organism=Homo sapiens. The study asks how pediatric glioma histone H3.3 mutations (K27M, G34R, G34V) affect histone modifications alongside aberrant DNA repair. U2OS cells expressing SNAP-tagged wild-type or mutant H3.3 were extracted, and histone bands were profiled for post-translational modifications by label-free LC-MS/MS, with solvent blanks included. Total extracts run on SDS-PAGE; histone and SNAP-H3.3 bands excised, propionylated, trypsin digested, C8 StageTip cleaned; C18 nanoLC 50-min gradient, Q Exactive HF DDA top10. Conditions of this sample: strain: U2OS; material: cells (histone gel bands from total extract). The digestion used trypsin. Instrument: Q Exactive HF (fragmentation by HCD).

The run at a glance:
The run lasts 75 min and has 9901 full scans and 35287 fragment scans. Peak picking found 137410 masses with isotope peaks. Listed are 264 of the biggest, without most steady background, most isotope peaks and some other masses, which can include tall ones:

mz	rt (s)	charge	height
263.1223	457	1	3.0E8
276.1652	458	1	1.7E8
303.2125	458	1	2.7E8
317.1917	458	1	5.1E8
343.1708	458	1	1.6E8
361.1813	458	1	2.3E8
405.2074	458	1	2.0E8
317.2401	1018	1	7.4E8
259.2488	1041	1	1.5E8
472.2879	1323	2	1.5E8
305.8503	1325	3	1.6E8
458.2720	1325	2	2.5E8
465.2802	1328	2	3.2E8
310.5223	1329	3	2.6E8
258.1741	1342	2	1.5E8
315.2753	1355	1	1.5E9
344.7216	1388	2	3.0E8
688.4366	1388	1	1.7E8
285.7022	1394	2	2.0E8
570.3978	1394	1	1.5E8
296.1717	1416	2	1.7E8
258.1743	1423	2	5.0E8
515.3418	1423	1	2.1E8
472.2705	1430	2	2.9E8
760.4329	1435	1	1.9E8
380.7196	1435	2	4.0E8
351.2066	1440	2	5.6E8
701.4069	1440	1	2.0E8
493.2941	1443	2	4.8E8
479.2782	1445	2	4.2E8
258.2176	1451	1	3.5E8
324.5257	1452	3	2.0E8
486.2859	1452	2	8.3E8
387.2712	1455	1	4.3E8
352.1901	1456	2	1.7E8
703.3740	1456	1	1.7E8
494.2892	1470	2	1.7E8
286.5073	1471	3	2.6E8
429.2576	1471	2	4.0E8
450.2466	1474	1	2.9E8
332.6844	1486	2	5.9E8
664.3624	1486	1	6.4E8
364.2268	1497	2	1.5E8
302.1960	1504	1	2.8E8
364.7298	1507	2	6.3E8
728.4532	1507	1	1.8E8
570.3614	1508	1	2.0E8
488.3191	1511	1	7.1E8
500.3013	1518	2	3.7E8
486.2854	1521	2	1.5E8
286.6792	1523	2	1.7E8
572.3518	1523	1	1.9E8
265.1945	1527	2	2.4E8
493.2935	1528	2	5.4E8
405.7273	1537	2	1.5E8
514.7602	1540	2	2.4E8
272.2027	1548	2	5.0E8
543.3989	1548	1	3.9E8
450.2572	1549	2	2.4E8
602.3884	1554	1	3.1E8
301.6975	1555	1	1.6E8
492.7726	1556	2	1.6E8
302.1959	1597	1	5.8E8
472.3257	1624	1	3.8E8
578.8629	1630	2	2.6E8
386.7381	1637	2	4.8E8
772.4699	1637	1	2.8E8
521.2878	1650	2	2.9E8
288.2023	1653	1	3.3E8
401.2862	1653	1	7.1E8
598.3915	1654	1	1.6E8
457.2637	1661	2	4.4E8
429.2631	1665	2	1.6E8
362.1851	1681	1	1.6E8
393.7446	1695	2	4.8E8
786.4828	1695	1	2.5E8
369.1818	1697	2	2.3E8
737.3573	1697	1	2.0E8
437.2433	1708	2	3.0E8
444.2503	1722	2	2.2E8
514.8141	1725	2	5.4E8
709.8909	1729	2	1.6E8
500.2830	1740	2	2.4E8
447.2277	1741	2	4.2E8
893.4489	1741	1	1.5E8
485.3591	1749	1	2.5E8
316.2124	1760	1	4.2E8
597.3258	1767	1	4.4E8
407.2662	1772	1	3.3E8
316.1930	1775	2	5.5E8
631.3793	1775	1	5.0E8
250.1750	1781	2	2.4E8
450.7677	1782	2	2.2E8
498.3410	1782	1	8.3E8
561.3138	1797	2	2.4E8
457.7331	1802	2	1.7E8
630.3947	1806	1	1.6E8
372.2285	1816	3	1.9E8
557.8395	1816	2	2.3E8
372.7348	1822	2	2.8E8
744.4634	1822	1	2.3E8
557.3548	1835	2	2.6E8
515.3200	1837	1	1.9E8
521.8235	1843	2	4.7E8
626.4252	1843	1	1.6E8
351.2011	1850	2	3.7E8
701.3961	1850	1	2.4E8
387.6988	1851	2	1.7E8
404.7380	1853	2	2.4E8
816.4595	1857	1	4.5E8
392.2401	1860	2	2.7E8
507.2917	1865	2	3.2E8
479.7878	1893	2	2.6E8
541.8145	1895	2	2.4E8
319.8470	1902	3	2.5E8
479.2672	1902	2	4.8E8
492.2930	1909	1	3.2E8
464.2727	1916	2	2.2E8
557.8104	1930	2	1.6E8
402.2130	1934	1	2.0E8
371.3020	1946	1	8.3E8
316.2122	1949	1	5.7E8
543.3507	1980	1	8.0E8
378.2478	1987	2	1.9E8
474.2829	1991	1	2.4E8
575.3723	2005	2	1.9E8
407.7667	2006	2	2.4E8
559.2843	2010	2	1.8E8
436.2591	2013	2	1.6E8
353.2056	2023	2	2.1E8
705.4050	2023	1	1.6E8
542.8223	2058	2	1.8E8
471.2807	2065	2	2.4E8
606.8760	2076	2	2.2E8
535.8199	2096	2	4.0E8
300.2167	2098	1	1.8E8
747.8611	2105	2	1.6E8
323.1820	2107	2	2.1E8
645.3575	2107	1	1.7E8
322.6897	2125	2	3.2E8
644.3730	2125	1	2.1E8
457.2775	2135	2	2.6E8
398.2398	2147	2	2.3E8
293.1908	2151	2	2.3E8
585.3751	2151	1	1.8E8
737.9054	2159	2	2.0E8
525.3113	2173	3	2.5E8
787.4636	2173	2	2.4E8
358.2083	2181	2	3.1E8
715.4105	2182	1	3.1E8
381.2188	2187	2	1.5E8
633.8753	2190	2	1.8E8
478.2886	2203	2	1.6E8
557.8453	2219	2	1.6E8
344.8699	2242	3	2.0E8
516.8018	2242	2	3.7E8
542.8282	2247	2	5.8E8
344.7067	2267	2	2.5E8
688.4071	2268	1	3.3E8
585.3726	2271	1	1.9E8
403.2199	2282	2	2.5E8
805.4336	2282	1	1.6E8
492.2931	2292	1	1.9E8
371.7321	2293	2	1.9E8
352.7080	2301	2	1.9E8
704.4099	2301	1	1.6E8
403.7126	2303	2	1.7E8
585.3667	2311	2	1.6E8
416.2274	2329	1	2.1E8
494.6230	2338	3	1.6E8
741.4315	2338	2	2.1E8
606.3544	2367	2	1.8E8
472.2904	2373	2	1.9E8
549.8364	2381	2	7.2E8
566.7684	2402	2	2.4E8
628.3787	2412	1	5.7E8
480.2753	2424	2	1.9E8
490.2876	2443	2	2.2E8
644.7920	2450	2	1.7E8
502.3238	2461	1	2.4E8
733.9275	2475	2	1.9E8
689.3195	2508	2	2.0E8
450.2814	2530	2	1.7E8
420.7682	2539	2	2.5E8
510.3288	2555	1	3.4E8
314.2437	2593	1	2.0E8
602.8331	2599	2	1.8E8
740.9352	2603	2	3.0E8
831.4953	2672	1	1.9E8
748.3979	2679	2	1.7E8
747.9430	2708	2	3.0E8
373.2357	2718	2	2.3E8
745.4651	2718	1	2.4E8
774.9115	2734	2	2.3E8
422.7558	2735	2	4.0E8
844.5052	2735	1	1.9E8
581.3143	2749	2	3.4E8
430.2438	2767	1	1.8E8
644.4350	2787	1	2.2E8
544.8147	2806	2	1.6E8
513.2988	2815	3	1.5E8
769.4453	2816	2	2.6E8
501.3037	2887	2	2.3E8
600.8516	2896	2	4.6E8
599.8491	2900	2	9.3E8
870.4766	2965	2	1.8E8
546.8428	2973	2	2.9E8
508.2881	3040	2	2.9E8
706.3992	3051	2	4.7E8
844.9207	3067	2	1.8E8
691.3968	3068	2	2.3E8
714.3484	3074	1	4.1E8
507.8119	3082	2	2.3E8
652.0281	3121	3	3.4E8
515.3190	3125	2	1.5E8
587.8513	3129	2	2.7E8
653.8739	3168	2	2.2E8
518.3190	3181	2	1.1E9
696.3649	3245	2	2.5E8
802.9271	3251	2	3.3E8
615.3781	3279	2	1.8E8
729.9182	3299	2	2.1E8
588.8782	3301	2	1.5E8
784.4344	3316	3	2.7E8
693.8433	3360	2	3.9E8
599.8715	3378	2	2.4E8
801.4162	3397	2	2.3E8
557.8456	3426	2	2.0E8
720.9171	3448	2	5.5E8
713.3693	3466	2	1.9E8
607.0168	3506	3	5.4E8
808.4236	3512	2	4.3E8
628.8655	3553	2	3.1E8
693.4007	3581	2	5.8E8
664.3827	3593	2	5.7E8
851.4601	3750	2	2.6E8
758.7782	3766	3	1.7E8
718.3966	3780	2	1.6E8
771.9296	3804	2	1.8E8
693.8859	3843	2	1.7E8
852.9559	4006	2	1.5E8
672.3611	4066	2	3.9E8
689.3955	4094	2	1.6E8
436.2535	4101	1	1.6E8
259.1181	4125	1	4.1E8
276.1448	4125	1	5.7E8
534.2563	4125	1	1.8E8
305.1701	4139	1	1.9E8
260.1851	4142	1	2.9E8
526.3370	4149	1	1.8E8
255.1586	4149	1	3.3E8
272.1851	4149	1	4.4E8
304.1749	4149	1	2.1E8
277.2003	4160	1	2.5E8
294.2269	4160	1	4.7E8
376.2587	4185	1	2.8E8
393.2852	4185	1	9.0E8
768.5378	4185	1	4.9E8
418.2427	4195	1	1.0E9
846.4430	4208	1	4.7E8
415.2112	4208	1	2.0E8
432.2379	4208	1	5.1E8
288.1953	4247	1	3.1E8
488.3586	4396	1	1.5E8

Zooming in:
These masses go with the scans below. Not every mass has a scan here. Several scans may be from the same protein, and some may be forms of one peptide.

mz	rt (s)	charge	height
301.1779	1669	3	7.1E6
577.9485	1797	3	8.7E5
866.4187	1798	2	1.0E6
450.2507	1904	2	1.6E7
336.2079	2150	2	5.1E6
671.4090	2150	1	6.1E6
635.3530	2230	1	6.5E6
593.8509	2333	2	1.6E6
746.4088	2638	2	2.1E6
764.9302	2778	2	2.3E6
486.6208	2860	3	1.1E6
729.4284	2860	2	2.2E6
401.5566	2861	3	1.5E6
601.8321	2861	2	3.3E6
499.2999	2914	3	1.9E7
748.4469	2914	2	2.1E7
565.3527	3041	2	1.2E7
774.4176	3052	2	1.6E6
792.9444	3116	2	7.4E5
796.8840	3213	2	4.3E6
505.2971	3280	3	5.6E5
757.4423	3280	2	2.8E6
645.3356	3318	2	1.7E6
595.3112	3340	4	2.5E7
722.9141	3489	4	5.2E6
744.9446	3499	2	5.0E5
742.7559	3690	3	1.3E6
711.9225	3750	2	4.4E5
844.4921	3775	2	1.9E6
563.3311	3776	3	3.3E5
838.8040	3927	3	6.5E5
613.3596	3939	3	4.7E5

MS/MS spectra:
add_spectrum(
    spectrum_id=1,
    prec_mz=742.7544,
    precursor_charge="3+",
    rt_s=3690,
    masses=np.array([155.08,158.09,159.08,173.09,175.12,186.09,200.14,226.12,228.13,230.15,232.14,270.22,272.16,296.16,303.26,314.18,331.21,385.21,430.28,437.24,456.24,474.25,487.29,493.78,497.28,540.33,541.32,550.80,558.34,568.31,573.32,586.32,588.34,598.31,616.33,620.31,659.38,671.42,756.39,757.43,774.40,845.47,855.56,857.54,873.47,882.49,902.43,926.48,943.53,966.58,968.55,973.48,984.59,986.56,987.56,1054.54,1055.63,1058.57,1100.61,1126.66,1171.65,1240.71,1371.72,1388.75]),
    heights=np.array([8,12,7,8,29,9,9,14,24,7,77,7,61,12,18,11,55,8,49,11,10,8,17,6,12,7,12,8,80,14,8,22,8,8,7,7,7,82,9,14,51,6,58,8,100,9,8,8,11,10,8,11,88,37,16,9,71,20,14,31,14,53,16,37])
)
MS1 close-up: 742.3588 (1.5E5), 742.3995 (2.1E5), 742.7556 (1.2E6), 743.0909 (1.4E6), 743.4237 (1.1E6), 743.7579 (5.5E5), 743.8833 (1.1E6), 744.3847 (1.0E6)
Assignment: SATKVTADVINAAEK[Propionyl]LQVVGR
P(correct): 0.90
Alternatives: none
Protein: D-3-phosphoglycerate dehydrogenase (PHGDH, O43175)
Peak annotations:
155.08	internal AT-H2O
158.09	y1-NH3
159.08	b2
173.09	internal AT
175.12	y1
186.09	internal NA
200.14	internal IN-CO
228.13	internal IN
230.15	internal TK
232.14	y2
272.16	internal VTA
296.16	internal EK[Propionyl]-H2O
314.18	internal EK[Propionyl]
331.21	y3
385.21	internal AEK[Propionyl]
430.28	y4
437.24	b9++
487.29	b5
493.78	b10++
541.32	y5-NH3
550.80	b11++
558.34	y5
586.32	b12++
588.34	b6
659.38	b7
671.42	y6
756.39	b8-H2O
774.40	b8
845.47	a9
873.47	b9
966.58	y8-H2O
968.55	b10-H2O
984.59	y8
986.56	b10
1055.63	y9
1100.61	b11
1126.66	y10
1171.65	b12
1240.71	y11
1371.72	b14

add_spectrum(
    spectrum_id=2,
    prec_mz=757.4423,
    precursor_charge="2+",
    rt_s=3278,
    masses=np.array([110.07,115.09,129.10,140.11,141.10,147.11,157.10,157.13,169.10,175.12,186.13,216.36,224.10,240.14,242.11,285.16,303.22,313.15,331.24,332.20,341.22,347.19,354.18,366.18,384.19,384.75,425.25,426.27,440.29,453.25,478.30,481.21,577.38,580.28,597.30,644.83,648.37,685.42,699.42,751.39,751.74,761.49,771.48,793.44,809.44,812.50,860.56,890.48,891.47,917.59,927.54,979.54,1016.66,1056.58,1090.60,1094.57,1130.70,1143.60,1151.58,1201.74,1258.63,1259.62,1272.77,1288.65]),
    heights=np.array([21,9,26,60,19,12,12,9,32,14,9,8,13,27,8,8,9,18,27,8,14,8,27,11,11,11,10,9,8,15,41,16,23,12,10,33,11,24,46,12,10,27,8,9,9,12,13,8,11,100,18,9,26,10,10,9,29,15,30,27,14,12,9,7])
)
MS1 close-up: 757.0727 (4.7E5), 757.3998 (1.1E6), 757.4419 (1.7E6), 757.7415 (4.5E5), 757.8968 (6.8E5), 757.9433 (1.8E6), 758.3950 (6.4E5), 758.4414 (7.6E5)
Assignment: GSPAANVGVK[Propionyl]VFK[Propionyl]K
P(correct): 0.90
Alternatives: none
Protein: Transthyretin (TTR, O46375, Bos taurus), a common contaminant
Peak annotations:
129.10	y1-H2O
141.10	internal PA-CO
147.11	y1
157.10	internal VG
169.10	internal PA
224.10	b3-H2O
240.14	internal PAA
242.11	b3
285.16	a4
313.15	b4
331.24	y2
332.20	internal FK[Propionyl]
341.22	internal GVK[Propionyl]
354.18	internal PAAN
366.18	b5-H2O
384.19	b5
440.29	internal VGVK[Propionyl]
453.25	internal PAANV
478.30	y3
481.21	b6-NH3
577.38	y4
580.28	b7-NH3
597.30	b7
685.42	y12++
761.49	y5
860.56	y6
917.59	y7
1016.66	y8
1130.70	y9
1201.74	y10
1272.77	y11

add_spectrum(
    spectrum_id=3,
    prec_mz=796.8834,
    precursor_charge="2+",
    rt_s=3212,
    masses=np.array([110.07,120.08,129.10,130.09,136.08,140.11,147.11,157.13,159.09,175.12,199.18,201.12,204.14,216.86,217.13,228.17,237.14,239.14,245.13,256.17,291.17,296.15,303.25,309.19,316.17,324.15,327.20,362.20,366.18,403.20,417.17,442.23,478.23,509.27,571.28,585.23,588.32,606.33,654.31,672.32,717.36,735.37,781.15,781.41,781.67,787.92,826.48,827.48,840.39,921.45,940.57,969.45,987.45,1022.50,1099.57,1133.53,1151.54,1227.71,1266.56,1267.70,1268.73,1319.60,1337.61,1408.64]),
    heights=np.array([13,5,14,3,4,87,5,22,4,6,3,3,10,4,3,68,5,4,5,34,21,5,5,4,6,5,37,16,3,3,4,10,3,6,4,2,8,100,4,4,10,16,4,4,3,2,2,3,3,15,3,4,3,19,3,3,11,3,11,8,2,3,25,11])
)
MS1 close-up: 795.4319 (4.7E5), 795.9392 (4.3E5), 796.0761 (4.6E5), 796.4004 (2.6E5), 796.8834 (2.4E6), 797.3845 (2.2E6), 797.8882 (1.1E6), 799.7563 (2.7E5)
Assignment: K[Propionyl]AADETWEPFASGK
P(correct): 0.85
Alternatives: something else (0.15)
Protein: Transthyretin (TTR, O46375, Bos taurus), a common contaminant
Peak annotations:
120.08	imm F
129.10	y1-H2O
130.09	y1-NH3
147.11	y1
157.13	a1
159.09	imm W
204.14	y2
217.13	internal PF-CO
228.17	a2
239.14	b2-NH3
245.13	internal PF
256.17	b2
291.17	y3
309.19	b3-H2O
316.17	internal PFA
327.20	b3
362.20	y4
403.20	internal PFAS
442.23	b4
509.27	y5
571.28	b5
588.32	y6-H2O
606.33	y6
654.31	b6-H2O
672.32	b6
717.36	y7-H2O
735.37	y7
840.39	b7-H2O
921.45	y8
987.45	b8
1022.50	y9
1133.53	y10-H2O
1151.54	y10
1266.56	y11
1319.60	y12-H2O
1337.61	y12
1408.64	y13

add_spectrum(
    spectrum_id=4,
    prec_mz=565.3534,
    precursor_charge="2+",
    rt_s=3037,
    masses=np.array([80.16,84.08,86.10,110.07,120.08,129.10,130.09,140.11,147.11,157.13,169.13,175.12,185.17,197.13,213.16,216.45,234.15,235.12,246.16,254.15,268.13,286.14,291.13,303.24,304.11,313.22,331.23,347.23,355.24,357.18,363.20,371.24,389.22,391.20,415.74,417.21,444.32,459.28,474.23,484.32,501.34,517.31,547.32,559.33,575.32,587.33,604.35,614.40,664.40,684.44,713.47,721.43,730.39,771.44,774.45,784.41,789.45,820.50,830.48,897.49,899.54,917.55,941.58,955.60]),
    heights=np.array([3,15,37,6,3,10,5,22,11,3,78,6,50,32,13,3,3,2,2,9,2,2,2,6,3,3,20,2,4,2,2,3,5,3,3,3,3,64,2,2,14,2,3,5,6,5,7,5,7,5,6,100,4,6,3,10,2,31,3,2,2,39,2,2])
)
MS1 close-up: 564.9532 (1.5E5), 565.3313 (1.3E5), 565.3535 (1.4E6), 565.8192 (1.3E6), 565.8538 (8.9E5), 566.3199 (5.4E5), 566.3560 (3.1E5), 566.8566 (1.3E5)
Assignment: LVPVGYGIK[Propionyl]K
P(correct): 0.90
Alternatives: none
Protein: Elongation factor 1-beta (EEF1B2, P24534)
Peak annotations:
84.08	imm K-NH3
86.10	imm L/I
129.10	y1-H2O
130.09	y1-NH3
147.11	y1
169.13	internal VP-CO
185.17	a2
197.13	internal VP
213.16	b2
254.15	internal PVG
313.22	y2-H2O
331.23	y2
355.24	internal GIK[Propionyl]
391.20	internal GYGI
417.21	internal PVGY
444.32	y3
459.28	y8++
501.34	y4
664.40	y5
721.43	y6
820.50	y7
917.55	y8

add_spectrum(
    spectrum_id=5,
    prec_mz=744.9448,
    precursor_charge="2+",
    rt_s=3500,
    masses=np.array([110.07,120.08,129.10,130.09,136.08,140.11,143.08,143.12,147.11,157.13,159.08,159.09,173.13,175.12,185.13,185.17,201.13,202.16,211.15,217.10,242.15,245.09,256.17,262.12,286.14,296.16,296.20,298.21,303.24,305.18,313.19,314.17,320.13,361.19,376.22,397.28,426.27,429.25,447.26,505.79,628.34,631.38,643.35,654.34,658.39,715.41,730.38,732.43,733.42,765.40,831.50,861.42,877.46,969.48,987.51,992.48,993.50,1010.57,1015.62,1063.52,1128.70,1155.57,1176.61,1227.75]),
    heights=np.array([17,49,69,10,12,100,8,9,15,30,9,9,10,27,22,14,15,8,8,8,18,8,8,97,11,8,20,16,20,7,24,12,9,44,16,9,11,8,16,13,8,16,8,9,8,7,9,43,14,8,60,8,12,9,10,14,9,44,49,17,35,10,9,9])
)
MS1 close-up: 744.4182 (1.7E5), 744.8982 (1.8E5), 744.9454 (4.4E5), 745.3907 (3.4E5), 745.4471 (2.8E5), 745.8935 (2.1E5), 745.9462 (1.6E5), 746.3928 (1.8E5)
Assignment: FNVLK[Propionyl]VTK[Propionyl]AAGTK
P(correct): 0.90
Alternatives: none
Protein: Small ribosomal subunit protein uS17 (RPS11, P62280)
Peak annotations:
120.08	imm F
129.10	y1-H2O
130.09	y1-NH3
147.11	y1
245.09	b2-NH3
262.12	b2
305.18	y3
361.19	b3
376.22	y4
397.28	internal VLK[Propionyl]
429.25	y5-H2O
447.26	y5
631.38	y6
658.39	b5
732.43	y7
831.50	y8
1015.62	y9
1128.70	y10

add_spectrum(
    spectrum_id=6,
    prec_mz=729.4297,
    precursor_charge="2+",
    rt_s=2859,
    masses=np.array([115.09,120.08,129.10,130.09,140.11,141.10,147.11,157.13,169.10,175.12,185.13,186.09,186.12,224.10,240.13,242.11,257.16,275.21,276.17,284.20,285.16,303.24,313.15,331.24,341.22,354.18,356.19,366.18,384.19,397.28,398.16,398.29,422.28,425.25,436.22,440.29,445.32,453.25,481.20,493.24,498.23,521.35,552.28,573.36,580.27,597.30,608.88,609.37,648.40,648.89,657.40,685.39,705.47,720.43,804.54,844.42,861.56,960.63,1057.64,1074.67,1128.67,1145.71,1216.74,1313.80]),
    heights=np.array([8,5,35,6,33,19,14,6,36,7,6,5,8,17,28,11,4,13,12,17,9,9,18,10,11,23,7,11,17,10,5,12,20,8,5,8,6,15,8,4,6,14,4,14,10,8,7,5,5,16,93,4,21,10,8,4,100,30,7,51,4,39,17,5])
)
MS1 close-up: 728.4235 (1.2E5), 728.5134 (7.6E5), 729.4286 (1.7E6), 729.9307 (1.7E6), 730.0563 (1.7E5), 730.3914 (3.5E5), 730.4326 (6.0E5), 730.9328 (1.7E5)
Against scan 2, the neutral mass is about 56.03 Da lighter. Recurring here: that scan's b3, b4, b5, b7 and y1. Shifted by that mass: scan 2's y2 to 275.21, y3 to 422.28, y4 to 521.35, y5 to 705.47, y6 to 804.54.
Assignment: GSPAANVGVK[Propionyl]VFKK
P(correct): 0.90
Alternatives: none
Protein: Transthyretin (TTR, O46375, Bos taurus), a common contaminant
Peak annotations:
120.08	imm F
129.10	y1-H2O
130.09	y1-NH3
141.10	internal PA-CO
147.11	y1
169.10	internal PA
186.09	internal AN
224.10	b3-H2O
240.13	internal PAA
242.11	b3
275.21	y2
276.17	internal FK
284.20	internal VK[Propionyl]
313.15	b4
341.22	internal GVK[Propionyl]
354.18	internal PAAN
356.19	a5
366.18	b5-H2O
384.19	b5
422.28	y3
440.29	internal VGVK[Propionyl]
453.25	internal PAANV
481.20	b6-NH3
498.23	b6
521.35	y4
573.36	y10++
580.27	b7-NH3
597.30	b7
608.88	y11++
648.89	y12-NH3++
657.40	y12++
705.47	y5
720.43	precursor-H2O++
804.54	y6
861.56	y7
960.63	y8
1057.64	y9-NH3
1074.67	y9
1128.67	y10-NH3
1145.71	y10
1216.74	y11
1313.80	y12

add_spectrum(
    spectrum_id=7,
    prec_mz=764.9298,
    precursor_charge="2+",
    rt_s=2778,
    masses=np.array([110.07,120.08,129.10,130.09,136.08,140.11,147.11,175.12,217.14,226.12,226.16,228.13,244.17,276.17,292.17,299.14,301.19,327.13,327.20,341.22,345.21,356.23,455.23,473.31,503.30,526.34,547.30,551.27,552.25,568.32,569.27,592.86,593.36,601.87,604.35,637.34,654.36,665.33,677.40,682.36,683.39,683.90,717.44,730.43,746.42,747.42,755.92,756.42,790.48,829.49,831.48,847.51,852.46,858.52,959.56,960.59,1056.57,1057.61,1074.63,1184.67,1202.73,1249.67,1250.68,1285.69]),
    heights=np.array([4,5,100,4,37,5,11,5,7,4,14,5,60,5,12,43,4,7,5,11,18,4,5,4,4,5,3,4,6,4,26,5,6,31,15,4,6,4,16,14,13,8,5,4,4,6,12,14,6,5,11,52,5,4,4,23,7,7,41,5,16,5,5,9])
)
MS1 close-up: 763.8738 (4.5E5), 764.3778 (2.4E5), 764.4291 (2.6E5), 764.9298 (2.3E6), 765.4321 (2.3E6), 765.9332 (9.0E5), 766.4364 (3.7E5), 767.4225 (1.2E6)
Assignment: YYKNIGLGFKTPK
P(correct): 0.99
Alternatives: none
Protein: Small ribosomal subunit protein uS17 (RPS11, P62280)
Peak annotations:
120.08	imm F
129.10	y1-H2O
130.09	y1-NH3
136.08	imm Y
147.11	y1
226.16	y2-H2O
228.13	internal NI
244.17	y2
276.17	internal FK
292.17	internal YK
299.14	a2
327.13	b2
327.20	y3-H2O
341.22	internal IGLG
345.21	y3
356.23	internal KNI
455.23	b3
473.31	y4
551.27	b4-H2O
552.25	b4-NH3
569.27	b4
592.86	y11-H2O++
593.36	y11-H2O++ M+1
601.87	y11++
654.36	a5
665.33	b5-NH3
677.40	y6
682.36	b5
683.39	y12++
755.92	precursor-H2O++
756.42	precursor-NH3++
790.48	y7
829.49	y8-H2O
847.51	y8
852.46	b7
960.59	y9
1057.61	y10-NH3
1074.63	y10
1202.73	y11
1285.69	b11

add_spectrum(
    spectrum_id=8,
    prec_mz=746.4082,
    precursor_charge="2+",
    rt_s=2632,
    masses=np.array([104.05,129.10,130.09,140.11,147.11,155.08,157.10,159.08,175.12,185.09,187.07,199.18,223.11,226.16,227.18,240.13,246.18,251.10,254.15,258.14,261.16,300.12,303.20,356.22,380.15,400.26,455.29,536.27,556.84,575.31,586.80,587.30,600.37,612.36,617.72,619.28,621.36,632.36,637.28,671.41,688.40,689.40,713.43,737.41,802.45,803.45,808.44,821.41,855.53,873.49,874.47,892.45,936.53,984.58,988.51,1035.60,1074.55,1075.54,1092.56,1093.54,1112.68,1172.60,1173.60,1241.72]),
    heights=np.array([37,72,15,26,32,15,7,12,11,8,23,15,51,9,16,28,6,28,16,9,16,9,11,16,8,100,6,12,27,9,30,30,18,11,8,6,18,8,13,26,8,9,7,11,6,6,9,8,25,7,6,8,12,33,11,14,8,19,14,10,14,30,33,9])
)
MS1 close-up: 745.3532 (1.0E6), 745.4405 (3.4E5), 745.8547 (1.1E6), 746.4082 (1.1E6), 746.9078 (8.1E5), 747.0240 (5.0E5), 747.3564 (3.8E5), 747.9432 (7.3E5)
Assignment: SYEKEK[Propionyl]ASLPGVK
P(correct): 0.90
Alternatives: none
Protein: Elongation factor 1-beta (EEF1B2, P24534)
Peak annotations:
129.10	y1-H2O
130.09	y1-NH3
147.11	y1
155.08	internal PG
157.10	internal GV
159.08	internal AS
223.11	a2
240.13	internal EK-H2O
246.18	y2
251.10	b2
254.15	internal PGV
258.14	internal EK
303.20	y3
380.15	b3
400.26	y4
556.84	y10++
586.80	b10-NH3++
587.30	b10-NH3++ M+1
600.37	y6
612.36	y11-H2O++
619.28	b5-H2O
621.36	y11++
637.28	b5
671.41	y7
737.41	precursor-H2O++
821.41	b6
855.53	y8
892.45	b7
984.58	y9
1074.55	b9-H2O
1075.54	b9-NH3
1092.56	b9
1112.68	y10
1172.60	b10-NH3
1173.60	b10-NH3 M+1
1241.72	y11

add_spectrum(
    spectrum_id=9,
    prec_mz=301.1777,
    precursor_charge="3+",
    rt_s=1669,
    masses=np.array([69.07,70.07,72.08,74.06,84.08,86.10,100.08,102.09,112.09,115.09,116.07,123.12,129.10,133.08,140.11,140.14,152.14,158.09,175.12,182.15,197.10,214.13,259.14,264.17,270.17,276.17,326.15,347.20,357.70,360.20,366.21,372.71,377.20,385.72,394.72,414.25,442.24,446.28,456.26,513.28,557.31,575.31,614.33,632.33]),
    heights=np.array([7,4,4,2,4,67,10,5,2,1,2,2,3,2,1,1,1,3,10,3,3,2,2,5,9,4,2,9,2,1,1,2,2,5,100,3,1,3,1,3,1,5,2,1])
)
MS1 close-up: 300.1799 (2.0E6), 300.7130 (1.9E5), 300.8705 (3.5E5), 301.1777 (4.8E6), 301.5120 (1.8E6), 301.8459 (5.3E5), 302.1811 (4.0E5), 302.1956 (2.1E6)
Assignment: IGREVATR
P(correct): 0.99
Alternatives: none
Protein: D-3-phosphoglycerate dehydrogenase (PHGDH, O43175)
Peak annotations:
72.08	imm V
74.06	imm T
86.10	imm L/I
112.09	imm R-NH3
158.09	y1-NH3
175.12	y1
214.13	internal GR
259.14	y2-NH3
276.17	y2
347.20	y3
357.70	y6-NH3++
366.21	y6++
385.72	y7-H2O++
394.72	y7++
442.24	internal GREV
446.28	y4
456.26	b4
557.31	y5-H2O
575.31	y5

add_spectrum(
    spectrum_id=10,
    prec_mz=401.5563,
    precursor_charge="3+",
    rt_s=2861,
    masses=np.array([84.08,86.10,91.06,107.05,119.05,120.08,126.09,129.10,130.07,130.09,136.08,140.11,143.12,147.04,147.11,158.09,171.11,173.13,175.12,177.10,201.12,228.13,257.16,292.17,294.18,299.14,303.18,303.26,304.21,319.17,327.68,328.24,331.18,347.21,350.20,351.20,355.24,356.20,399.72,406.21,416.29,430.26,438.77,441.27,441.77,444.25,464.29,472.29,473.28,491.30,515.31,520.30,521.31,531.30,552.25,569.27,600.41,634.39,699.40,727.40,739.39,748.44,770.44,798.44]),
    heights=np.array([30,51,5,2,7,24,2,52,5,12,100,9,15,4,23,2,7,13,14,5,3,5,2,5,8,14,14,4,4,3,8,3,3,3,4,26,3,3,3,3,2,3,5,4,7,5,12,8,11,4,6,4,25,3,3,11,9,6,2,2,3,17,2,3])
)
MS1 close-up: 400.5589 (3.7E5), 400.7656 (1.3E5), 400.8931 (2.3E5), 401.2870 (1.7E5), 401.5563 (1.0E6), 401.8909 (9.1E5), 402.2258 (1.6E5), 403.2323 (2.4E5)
Against scan 7, the neutral mass is about 326.20 Da lighter. The peaks in common include that scan's b4 and y1. Moved by the same mass: scan 7's y6 to 351.20 (y3 here), y7 to 464.29 (y4 here), y8 to 521.31 (y5 here), y9 to 634.39 (y6 here), y10 to 748.44 (y7 here).
Assignment: YYKNIGLGFK
P(correct): 0.99
Alternatives: none
Protein: Small ribosomal subunit protein uS17 (RPS11, P62280)
Peak annotations:
84.08	imm K-NH3
86.10	imm L/I
120.08	imm F
129.10	y1-H2O
130.09	y1-NH3
136.08	imm Y
143.12	internal IG-CO
147.11	y1
171.11	internal IG
228.13	internal NI
292.17	internal YK
294.18	y2
299.14	a2
351.20	y3
406.21	internal YKN
438.77	y8++
464.29	y4
520.30	y9++
521.31	y5
552.25	b4-NH3
569.27	b4
634.39	y6
748.44	y7
Probably mixed in: SSRLPWAVAGR (3+), giving y1 175.12, y3 303.18, b3 331.18, b4 444.25, y5 473.28

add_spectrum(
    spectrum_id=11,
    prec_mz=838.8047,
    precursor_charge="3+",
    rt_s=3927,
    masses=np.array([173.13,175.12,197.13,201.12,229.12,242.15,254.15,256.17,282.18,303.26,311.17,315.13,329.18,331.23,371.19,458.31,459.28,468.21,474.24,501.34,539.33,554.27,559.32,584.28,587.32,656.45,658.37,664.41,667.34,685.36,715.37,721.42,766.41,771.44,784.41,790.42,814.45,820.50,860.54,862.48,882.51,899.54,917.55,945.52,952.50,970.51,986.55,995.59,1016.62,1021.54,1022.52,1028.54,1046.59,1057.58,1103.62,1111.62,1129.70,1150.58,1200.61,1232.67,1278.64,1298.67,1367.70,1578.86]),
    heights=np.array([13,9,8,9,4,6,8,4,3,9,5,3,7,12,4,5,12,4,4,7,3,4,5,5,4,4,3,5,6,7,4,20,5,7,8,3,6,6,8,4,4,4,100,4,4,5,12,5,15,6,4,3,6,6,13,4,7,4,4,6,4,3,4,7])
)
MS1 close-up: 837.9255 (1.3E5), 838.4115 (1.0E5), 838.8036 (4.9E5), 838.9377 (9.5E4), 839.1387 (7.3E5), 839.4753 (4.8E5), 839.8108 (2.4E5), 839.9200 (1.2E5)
Against scan 4, the neutral mass is about 1384.70 Da heavier. Shared peaks include scan 4's y2, y4, y5, y6, y7, y8 and y8++.
Assignment: SIQADGLVWGSSK[Propionyl]LVPVGYGIK[Propionyl]K
P(correct): 0.90
Alternatives: none
Protein: Elongation factor 1-beta (EEF1B2, P24534)
Peak annotations:
173.13	a2
197.13	internal VP
201.12	b2
242.15	internal IQ
254.15	internal PVG
311.17	b3-H2O
315.13	internal QAD
329.18	b3
331.23	y2
459.28	y8++
474.24	internal PVGYG
501.34	y4
554.27	b6-H2O
587.32	internal PVGYGI
664.41	y5
667.34	b7-H2O
685.36	b7
721.42	y6
766.41	b8-H2O
784.41	b8
790.42	b15-H2O++
820.50	y7
917.55	y8
952.50	b9-H2O
970.51	b9
1016.62	y9
1129.70	y10
1367.70	b13-H2O

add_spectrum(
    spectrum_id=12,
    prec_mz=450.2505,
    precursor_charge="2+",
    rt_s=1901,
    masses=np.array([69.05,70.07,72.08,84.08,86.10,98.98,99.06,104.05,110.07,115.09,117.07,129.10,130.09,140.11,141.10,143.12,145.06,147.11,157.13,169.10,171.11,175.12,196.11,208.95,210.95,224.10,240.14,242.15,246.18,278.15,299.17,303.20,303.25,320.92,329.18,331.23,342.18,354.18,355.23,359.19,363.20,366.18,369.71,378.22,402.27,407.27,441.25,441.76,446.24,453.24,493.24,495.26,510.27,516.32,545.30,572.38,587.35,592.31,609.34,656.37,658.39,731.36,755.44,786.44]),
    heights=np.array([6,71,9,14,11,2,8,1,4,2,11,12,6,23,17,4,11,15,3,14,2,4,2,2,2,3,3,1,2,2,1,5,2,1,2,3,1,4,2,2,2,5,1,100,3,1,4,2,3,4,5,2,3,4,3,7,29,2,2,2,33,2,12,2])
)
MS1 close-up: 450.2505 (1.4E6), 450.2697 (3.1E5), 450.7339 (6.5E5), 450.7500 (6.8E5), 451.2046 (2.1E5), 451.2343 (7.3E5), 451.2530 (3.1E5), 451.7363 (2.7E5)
Compared with scan 6, the neutral mass is about 558.36 Da lighter. The peaks in common include that scan's y1. Shifted by that mass: that scan's y6 to 246.18 (y2 here), y7 to 303.20 (y3 here), y8 to 402.27 (y4 here), y9 to 516.32 (y5 here), y10 to 587.35 (y6 here).
Assignment: GSPAANVGVK
P(correct): 0.99
Alternatives: none
Protein: Transthyretin (TTR, O46375, Bos taurus), a common contaminant
Peak annotations:
70.07	imm P
72.08	imm V
84.08	imm K-NH3
117.07	a2
129.10	y1-H2O
130.09	y1-NH3
141.10	internal PA-CO
145.06	b2
147.11	y1
169.10	internal PA
224.10	b3-H2O
240.14	internal PAA
246.18	y2
303.20	y3
342.18	internal ANVG
354.18	internal PAAN
366.18	b5-H2O
369.71	y8-NH3++
378.22	y8++
402.27	y4
441.25	precursor-H2O++
510.27	internal PAANVG
516.32	y5
587.35	y6
658.39	y7
755.44	y8

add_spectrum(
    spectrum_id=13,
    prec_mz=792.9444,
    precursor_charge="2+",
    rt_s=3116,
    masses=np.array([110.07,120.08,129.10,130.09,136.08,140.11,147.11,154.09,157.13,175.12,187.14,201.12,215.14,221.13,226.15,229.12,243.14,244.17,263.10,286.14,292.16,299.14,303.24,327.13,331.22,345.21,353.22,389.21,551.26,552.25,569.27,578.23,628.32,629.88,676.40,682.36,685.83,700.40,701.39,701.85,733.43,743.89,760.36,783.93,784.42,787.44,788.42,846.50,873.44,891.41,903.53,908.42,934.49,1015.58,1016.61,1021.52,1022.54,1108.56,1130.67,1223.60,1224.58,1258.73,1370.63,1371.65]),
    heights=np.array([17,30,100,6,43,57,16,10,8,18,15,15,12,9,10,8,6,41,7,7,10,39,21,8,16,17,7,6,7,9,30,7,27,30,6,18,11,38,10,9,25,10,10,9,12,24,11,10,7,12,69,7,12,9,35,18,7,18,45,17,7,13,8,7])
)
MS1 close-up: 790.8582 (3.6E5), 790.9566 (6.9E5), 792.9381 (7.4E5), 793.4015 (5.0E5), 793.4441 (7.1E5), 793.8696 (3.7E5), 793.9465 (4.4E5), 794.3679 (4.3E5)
Compared with scan 7, this peptide measures about 56.03 Da heavier. Shared peaks include that scan's b2, b4, b5, y1, y2 and y3. Moved by the same mass: that scan's y6 to 733.43, y7 to 846.50, y8 to 903.53, y9 to 1016.61, y10 to 1130.67.
Assignment: YYKNIGLGFK[Propionyl]TPK
P(correct): 0.90
Alternatives: none
Protein: Small ribosomal subunit protein uS17 (RPS11, P62280)
Peak annotations:
120.08	imm F
129.10	y1-H2O
130.09	y1-NH3
136.08	imm Y
147.11	y1
226.15	y2-H2O
243.14	internal KN
244.17	y2
292.16	internal YK
299.14	a2
327.13	b2
345.21	y3
551.26	b4-H2O
552.25	b4-NH3
569.27	b4
629.88	y11++
676.40	y5
682.36	b5
733.43	y6
783.93	precursor-H2O++
784.42	precursor-NH3++
846.50	y7
903.53	y8
1016.61	y9
1130.67	y10
1258.73	y11

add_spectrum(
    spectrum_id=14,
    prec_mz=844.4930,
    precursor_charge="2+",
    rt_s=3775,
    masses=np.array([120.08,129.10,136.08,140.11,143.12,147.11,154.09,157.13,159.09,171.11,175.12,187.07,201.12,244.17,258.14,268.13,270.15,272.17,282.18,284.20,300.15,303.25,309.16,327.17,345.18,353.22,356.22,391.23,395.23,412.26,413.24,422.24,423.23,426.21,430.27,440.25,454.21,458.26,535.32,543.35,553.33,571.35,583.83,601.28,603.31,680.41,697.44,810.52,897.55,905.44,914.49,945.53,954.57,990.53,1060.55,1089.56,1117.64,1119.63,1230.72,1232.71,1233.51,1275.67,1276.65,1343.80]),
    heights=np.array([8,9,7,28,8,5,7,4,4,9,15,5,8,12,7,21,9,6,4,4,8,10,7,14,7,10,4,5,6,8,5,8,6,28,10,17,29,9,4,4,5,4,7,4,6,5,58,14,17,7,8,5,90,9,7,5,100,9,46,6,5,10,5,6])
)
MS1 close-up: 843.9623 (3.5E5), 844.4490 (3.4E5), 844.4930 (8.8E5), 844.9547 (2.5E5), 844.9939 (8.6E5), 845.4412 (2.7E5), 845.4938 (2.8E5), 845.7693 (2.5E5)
Assignment: GLSSLLYGSIPK[Propionyl]AAVR
P(correct): 0.90
Alternatives: none
Protein: Tricarboxylate transport protein, mitochondrial (SLC25A1, P53007)
Peak annotations:
136.08	imm Y
143.12	a2
171.11	b2
175.12	y1
201.12	internal LS
258.14	b3
282.18	internal PK[Propionyl]
327.17	b4-H2O
345.18	b4
353.22	internal PK[Propionyl]A
430.27	a5
440.25	b5-H2O
458.26	b5
543.35	a6
553.33	b6-H2O
571.35	b6
680.41	y6-NH3
697.44	y6
810.52	y7
897.55	y8
954.57	y9
1117.64	y10
1230.72	y11
1343.80	y12

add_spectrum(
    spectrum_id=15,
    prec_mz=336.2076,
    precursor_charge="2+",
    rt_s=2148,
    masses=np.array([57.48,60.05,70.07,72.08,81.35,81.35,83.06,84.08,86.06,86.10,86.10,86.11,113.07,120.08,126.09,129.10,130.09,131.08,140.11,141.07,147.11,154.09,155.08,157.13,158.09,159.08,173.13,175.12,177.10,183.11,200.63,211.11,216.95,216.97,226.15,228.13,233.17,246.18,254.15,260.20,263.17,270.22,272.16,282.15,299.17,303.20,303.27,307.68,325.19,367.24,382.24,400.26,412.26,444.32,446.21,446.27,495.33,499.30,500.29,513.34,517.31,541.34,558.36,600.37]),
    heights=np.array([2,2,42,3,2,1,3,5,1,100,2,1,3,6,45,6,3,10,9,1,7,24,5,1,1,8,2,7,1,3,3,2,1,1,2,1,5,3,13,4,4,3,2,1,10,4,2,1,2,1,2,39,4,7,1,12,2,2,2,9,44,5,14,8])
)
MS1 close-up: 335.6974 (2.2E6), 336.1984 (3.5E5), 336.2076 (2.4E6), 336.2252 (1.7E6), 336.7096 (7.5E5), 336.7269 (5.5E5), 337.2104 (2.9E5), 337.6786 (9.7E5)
Relative to scan 8, this peptide measures about 820.40 Da lighter. The peaks in common include that scan's y1, y2, y3, y4 and y6. Shifted by that mass: scan 8's b9 to 272.16 (b3 here).
Assignment: ASLPGVK
P(correct): 0.99
Alternatives: none
Protein: Elongation factor 1-beta (EEF1B2, P24534)
Peak annotations:
60.05	imm S
70.07	imm P
72.08	imm V
84.08	imm K-NH3
86.10	imm L/I
129.10	y1-H2O
130.09	y1-NH3
131.08	a2
141.07	b2-H2O
147.11	y1
155.08	internal PG
159.08	b2
200.63	y4++
246.18	y2
254.15	b3-H2O
272.16	b3
303.20	y3
367.24	internal LPGV
382.24	y4-H2O
400.26	y4
513.34	y5
600.37	y6

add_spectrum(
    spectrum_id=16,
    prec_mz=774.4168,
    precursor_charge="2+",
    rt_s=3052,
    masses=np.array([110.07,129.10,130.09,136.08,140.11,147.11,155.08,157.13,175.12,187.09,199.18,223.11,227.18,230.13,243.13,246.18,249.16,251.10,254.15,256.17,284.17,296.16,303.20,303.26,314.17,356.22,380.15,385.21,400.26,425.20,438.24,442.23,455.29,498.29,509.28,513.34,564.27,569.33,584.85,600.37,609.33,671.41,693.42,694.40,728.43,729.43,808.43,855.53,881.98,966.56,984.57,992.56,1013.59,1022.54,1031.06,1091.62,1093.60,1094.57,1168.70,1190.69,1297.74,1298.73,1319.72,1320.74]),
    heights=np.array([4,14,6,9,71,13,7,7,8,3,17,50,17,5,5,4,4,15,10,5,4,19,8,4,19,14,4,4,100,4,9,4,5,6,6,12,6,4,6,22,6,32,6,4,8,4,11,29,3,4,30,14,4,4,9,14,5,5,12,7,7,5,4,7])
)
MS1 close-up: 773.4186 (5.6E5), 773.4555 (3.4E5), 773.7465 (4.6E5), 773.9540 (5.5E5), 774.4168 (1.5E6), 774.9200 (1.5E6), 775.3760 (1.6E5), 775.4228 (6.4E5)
Against scan 8, the neutral mass is about 56.02 Da heavier. The peaks in common include that scan's y1, y2, y3, y4, y6, y7, y8 and y9. Shifted by that mass, divided by the ion's charge: that scan's y10 to 1168.70, y10++ to 584.85, y11 to 1297.74.
Assignment: SYEK[Propionyl]EK[Propionyl]ASLPGVK
P(correct): 0.90
Alternatives: none
Protein: Elongation factor 1-beta (EEF1B2, P24534)
Peak annotations:
129.10	y1-H2O
130.09	y1-NH3
136.08	imm Y
147.11	y1
155.08	internal PG
223.11	a2
246.18	y2
251.10	b2
254.15	internal PGV
256.17	internal K[Propionyl]A
296.16	internal EK[Propionyl]-H2O
303.20	y3
314.17	internal EK[Propionyl]
380.15	b3
385.21	internal EK[Propionyl]A
400.26	y4
498.29	internal K[Propionyl]EK[Propionyl]
513.34	y5
564.27	b4
569.33	internal K[Propionyl]EK[Propionyl]A
584.85	y10++
600.37	y6
671.41	y7
855.53	y8
966.56	y9-H2O
984.57	y9
1168.70	y10
1297.74	y11

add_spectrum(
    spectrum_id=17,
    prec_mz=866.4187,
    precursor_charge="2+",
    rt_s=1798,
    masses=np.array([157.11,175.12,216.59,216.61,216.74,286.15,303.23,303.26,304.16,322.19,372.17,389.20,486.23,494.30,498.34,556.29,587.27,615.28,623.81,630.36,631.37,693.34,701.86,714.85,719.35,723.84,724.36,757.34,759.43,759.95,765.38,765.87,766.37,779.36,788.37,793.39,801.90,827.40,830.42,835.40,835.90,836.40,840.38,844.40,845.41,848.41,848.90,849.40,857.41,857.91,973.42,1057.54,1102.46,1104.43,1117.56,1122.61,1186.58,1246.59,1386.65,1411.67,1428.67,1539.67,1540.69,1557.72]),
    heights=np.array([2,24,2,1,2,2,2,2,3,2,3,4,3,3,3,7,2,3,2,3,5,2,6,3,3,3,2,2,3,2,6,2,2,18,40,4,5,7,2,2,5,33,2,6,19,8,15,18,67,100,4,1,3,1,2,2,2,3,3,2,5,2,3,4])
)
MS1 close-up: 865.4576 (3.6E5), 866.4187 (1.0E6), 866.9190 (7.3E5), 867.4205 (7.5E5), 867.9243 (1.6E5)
Assignment: EAEREGATEEAVRER
P(correct): 0.99
Alternatives: none
Protein: Methylthioribose-1-phosphate isomerase (MRI1, Q9BV20)
Peak annotations:
157.11	y1-H2O
175.12	y1
286.15	y2-H2O
304.16	y2
372.17	b7++
486.23	b4
615.28	b5
623.81	y11++
630.36	y5
693.34	y12-NH3++
701.86	y12++
714.85	b13++
766.37	y13++
779.36	b14++
793.39	y14-NH3++
801.90	y14++
857.41	precursor-H2O++
857.91	precursor-NH3++
973.42	b9
1102.46	b10
1117.56	y10
1246.59	y11
1428.67	b13
1540.69	b14-NH3
1557.72	b14

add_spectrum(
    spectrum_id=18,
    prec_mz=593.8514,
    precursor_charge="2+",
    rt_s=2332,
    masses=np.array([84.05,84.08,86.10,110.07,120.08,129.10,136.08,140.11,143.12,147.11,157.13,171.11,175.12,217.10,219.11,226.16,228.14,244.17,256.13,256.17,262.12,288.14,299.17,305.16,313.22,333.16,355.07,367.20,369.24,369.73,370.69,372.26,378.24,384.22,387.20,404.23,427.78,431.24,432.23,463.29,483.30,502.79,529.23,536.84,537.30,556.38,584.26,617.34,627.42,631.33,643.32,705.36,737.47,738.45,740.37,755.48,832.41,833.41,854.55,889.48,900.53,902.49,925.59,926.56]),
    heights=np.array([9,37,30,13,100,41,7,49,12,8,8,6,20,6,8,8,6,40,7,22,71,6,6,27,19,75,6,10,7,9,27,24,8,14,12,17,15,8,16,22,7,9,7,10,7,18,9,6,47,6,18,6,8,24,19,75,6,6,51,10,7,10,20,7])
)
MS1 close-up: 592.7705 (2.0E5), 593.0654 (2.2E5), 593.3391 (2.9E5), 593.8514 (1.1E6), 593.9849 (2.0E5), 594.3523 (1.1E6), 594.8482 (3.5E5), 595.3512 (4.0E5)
Assignment: GGFAVQAK[Propionyl]KPK
P(correct): 0.90
Alternatives: none
Protein: Ribosome biogenesis protein BRX1 homolog (BRIX1, Q8TDN6)
Peak annotations:
84.05	imm Q-NH3
84.08	imm K-NH3
120.08	imm F
129.10	y1-H2O
143.12	internal AV-CO
147.11	y1
171.11	internal AV
219.11	internal FA
226.16	y2-H2O
228.14	internal VQ
244.17	y2
256.17	internal AK[Propionyl]
262.12	b3
299.17	internal AVQ
305.16	a4
313.22	internal K[Propionyl]K
333.16	b4
369.73	y6-NH3++
372.26	y3
378.24	y6++
404.23	a5
427.78	y7++
432.23	b5
463.29	y8++
483.30	internal VQAK[Propionyl]
556.38	y4
627.42	y5
738.45	y6-NH3
755.48	y6
854.55	y7
925.59	y8

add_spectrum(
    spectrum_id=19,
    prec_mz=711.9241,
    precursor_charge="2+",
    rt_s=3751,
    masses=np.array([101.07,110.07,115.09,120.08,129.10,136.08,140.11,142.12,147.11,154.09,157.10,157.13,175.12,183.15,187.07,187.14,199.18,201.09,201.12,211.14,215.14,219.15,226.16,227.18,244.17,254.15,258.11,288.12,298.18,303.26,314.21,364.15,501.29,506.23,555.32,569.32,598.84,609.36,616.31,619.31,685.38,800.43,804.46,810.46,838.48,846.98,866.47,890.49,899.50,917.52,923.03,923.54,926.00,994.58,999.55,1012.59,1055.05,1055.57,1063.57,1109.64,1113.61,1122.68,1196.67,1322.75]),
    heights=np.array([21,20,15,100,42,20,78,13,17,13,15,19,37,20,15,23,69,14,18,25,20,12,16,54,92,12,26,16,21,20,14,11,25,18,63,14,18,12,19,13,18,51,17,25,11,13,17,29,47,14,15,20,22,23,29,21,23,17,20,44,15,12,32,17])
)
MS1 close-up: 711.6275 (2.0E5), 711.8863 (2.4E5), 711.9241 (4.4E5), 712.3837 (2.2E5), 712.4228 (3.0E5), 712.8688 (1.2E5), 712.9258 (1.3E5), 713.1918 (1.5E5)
Assignment: LLSPLVK[Propionyl]DWAPK
P(correct): 0.90
Alternatives: none
Protein: Phosphopantothenate--cysteine ligase (PPCS, Q9HAB8)
Peak annotations:
129.10	y1-H2O
147.11	y1
199.18	a2
226.16	y2-H2O
227.18	b2
244.17	y2
298.18	y3-NH3
314.21	b3
501.29	y4
555.32	y9++
598.84	y10++
609.36	internal PLVK[Propionyl]D
616.31	y5
800.43	y6
899.50	y7
994.58	y8-H2O
1012.59	y8
1109.64	y9
1196.67	y10

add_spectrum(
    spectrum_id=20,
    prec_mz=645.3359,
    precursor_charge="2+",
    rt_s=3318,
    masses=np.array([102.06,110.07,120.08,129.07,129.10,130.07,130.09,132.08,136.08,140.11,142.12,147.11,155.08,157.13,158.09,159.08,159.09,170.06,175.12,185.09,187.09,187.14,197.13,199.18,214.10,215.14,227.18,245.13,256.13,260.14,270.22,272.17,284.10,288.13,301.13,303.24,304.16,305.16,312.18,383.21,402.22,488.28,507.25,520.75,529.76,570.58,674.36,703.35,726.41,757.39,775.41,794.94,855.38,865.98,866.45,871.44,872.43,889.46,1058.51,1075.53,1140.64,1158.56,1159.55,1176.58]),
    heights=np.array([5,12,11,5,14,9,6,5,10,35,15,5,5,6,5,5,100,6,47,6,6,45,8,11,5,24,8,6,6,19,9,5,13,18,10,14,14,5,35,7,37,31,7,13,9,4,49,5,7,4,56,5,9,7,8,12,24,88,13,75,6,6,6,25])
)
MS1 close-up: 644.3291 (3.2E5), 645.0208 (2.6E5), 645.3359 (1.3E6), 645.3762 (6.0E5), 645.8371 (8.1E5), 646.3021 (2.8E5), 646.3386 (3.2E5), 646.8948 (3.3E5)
Assignment: ITWNTWK[Propionyl]ER
P(correct): 0.90
Alternatives: none
Protein: NIF3-like protein 1 (NIF3L1, Q9GZT8)
Peak annotations:
102.06	imm E
158.09	y1-NH3
159.09	imm W
175.12	y1
187.14	a2
197.13	b2-H2O
215.14	b2
260.14	internal TW-CO
288.13	internal TW
301.13	internal WN
304.16	y2
383.21	b3-H2O
488.28	y3
529.76	y7-NH3++
674.36	y4
775.41	y5
871.44	y6-H2O
872.43	y6-NH3
889.46	y6
1058.51	y7-NH3
1075.53	y7
1159.55	y8-NH3
1176.58	y8

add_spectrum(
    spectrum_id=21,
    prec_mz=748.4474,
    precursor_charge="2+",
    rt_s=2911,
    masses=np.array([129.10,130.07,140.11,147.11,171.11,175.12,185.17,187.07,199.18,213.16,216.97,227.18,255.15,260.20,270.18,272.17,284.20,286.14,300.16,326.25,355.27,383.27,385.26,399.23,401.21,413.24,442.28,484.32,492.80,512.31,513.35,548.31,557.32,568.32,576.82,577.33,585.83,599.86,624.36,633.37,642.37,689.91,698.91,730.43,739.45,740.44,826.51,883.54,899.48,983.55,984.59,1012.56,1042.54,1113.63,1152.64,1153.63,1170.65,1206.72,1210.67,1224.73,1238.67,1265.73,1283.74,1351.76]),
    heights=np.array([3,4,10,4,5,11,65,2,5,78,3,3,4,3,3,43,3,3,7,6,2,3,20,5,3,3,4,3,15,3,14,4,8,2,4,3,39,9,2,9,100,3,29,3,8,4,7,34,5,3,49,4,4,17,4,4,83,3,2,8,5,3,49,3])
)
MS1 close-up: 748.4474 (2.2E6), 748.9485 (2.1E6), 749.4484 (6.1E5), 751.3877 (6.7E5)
Assignment: VLLGETGK[Propionyl]EKLPR
P(correct): 0.90
Alternatives: none
Protein: Small ribosomal subunit protein uS17 (RPS11, P62280)
Peak annotations:
171.11	internal LG
175.12	y1
185.17	a2
187.07	internal GE
199.18	internal LL-CO
213.16	b2
227.18	internal LL
255.15	y2-NH3
272.17	y2
284.20	internal LLG
300.16	internal LGE
326.25	b3
355.27	a4
383.27	b4
385.26	y3
401.21	internal LGET
413.24	internal LLGE
442.28	y7++
484.32	a5
492.80	y8++
512.31	b5
513.35	y4
548.31	y9-H2O++
557.32	y9++
576.82	y10-H2O++
585.83	y10++
633.37	y11-H2O++
642.37	y11++
689.91	y12-H2O++
698.91	y12++
739.45	precursor-H2O++
826.51	y6
883.54	y7
983.55	b9
984.59	y8
1113.63	y9
1152.64	y10-H2O
1153.63	y10-NH3
1170.65	y10
1206.72	b11-H2O
1224.73	b11
1265.73	y11-H2O
1283.74	y11

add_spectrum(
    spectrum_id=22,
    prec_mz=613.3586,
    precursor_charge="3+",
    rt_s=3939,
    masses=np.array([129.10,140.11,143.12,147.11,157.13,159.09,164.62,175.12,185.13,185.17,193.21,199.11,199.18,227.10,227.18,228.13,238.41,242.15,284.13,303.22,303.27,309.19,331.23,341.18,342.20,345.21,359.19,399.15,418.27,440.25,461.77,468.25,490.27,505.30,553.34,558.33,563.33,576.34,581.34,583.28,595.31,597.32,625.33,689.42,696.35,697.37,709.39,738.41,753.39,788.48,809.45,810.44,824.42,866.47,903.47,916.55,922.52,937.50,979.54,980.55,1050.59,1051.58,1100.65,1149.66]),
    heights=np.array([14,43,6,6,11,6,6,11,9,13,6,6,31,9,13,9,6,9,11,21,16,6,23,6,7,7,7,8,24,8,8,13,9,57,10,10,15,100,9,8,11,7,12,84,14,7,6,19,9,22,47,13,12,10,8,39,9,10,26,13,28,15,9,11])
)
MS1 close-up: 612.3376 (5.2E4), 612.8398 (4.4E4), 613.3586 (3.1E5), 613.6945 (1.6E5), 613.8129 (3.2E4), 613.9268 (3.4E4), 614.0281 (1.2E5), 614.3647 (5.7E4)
Assignment: ILDPEGLALGAVIASSK[Propionyl]K
P(correct): 0.90
Alternatives: none
Protein: pre-rRNA 2'-O-ribose RNA methyltransferase FTSJ3 (FTSJ3, Q8IY81)
Peak annotations:
129.10	y1-H2O
147.11	y1
157.13	internal LA-CO
185.13	internal LA
199.11	internal PE-CO
199.18	a2
227.10	internal PE
227.18	b2
228.13	internal GAV
242.15	internal GLA
284.13	internal PEG
331.23	y2
341.18	internal SSK[Propionyl]-H2O
342.20	b3
345.21	y6++
359.19	internal SSK[Propionyl]
399.15	internal DPEG
418.27	y3
468.25	internal PEGLA
505.30	y4
558.33	y5-H2O
576.34	y5
625.33	b6
689.42	y6
738.41	b7
788.48	y7
809.45	b8
916.55	y9
922.52	b9
979.54	b10
1050.59	b11
1100.65	y11
1149.66	b12

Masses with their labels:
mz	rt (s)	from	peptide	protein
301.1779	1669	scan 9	IGREVATR	PHGDH
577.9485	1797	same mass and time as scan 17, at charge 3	EAEREGATEEAVRER	MRI1
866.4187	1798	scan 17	EAEREGATEEAVRER	MRI1
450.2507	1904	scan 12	GSPAANVGVK	TTR of Bos taurus, a contaminant
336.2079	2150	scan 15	ASLPGVK	EEF1B2
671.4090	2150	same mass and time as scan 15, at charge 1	ASLPGVK	EEF1B2
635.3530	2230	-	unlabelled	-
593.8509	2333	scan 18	GGFAVQAK[Propionyl]KPK	BRIX1
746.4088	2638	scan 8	SYEKEK[Propionyl]ASLPGVK	EEF1B2
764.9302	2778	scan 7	YYKNIGLGFKTPK	RPS11
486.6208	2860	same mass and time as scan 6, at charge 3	GSPAANVGVK[Propionyl]VFKK	TTR of Bos taurus, a contaminant
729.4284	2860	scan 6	GSPAANVGVK[Propionyl]VFKK	TTR of Bos taurus, a contaminant
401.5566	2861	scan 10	YYKNIGLGFK	RPS11
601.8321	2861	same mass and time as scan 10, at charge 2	YYKNIGLGFK	RPS11
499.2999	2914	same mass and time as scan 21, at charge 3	VLLGETGK[Propionyl]EKLPR	RPS11
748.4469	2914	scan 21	VLLGETGK[Propionyl]EKLPR	RPS11
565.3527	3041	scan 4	LVPVGYGIK[Propionyl]K	EEF1B2
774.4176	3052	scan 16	SYEK[Propionyl]EK[Propionyl]ASLPGVK	EEF1B2
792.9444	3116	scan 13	YYKNIGLGFK[Propionyl]TPK	RPS11
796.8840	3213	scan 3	K[Propionyl]AADETWEPFASGK	TTR of Bos taurus, a contaminant
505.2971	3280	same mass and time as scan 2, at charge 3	GSPAANVGVK[Propionyl]VFK[Propionyl]K	TTR of Bos taurus, a contaminant
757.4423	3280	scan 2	GSPAANVGVK[Propionyl]VFK[Propionyl]K	TTR of Bos taurus, a contaminant
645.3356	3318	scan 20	ITWNTWK[Propionyl]ER	NIF3L1
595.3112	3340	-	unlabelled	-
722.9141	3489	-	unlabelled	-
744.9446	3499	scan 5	FNVLK[Propionyl]VTK[Propionyl]AAGTK	RPS11
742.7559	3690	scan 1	SATKVTADVINAAEK[Propionyl]LQVVGR	PHGDH
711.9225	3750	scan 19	LLSPLVK[Propionyl]DWAPK	PPCS
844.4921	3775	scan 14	GLSSLLYGSIPK[Propionyl]AAVR	SLC25A1
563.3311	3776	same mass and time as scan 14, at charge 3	GLSSLLYGSIPK[Propionyl]AAVR	SLC25A1
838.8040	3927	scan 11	SIQADGLVWGSSK[Propionyl]LVPVGYGIK[Propionyl]K	EEF1B2
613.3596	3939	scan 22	ILDPEGLALGAVIASSK[Propionyl]K	FTSJ3

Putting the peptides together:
- Scans 1 and 9: 2 peptides of D-3-phosphoglycerate dehydrogenase (PHGDH, O43175). These scans cover residues 55-75 and 156-163 of its 533 residues.
- Scans 2, 3, 6 and 12: 3 peptides of Transthyretin (TTR, O46375, Bos taurus), a common contaminant. These scans cover residues 42-68 of its 147 residues.
- Scans 4, 8, 11, 15 and 16: 4 peptides of Elongation factor 1-beta (EEF1B2, P24534). These scans cover residues 61-73 and 164-186 of its 225 residues.
- Scans 5, 7, 10, 13 and 21: 4 peptides of Small ribosomal subunit protein uS17 (RPS11, P62280). These scans cover residues 23-48 and 140-152 of its 158 residues.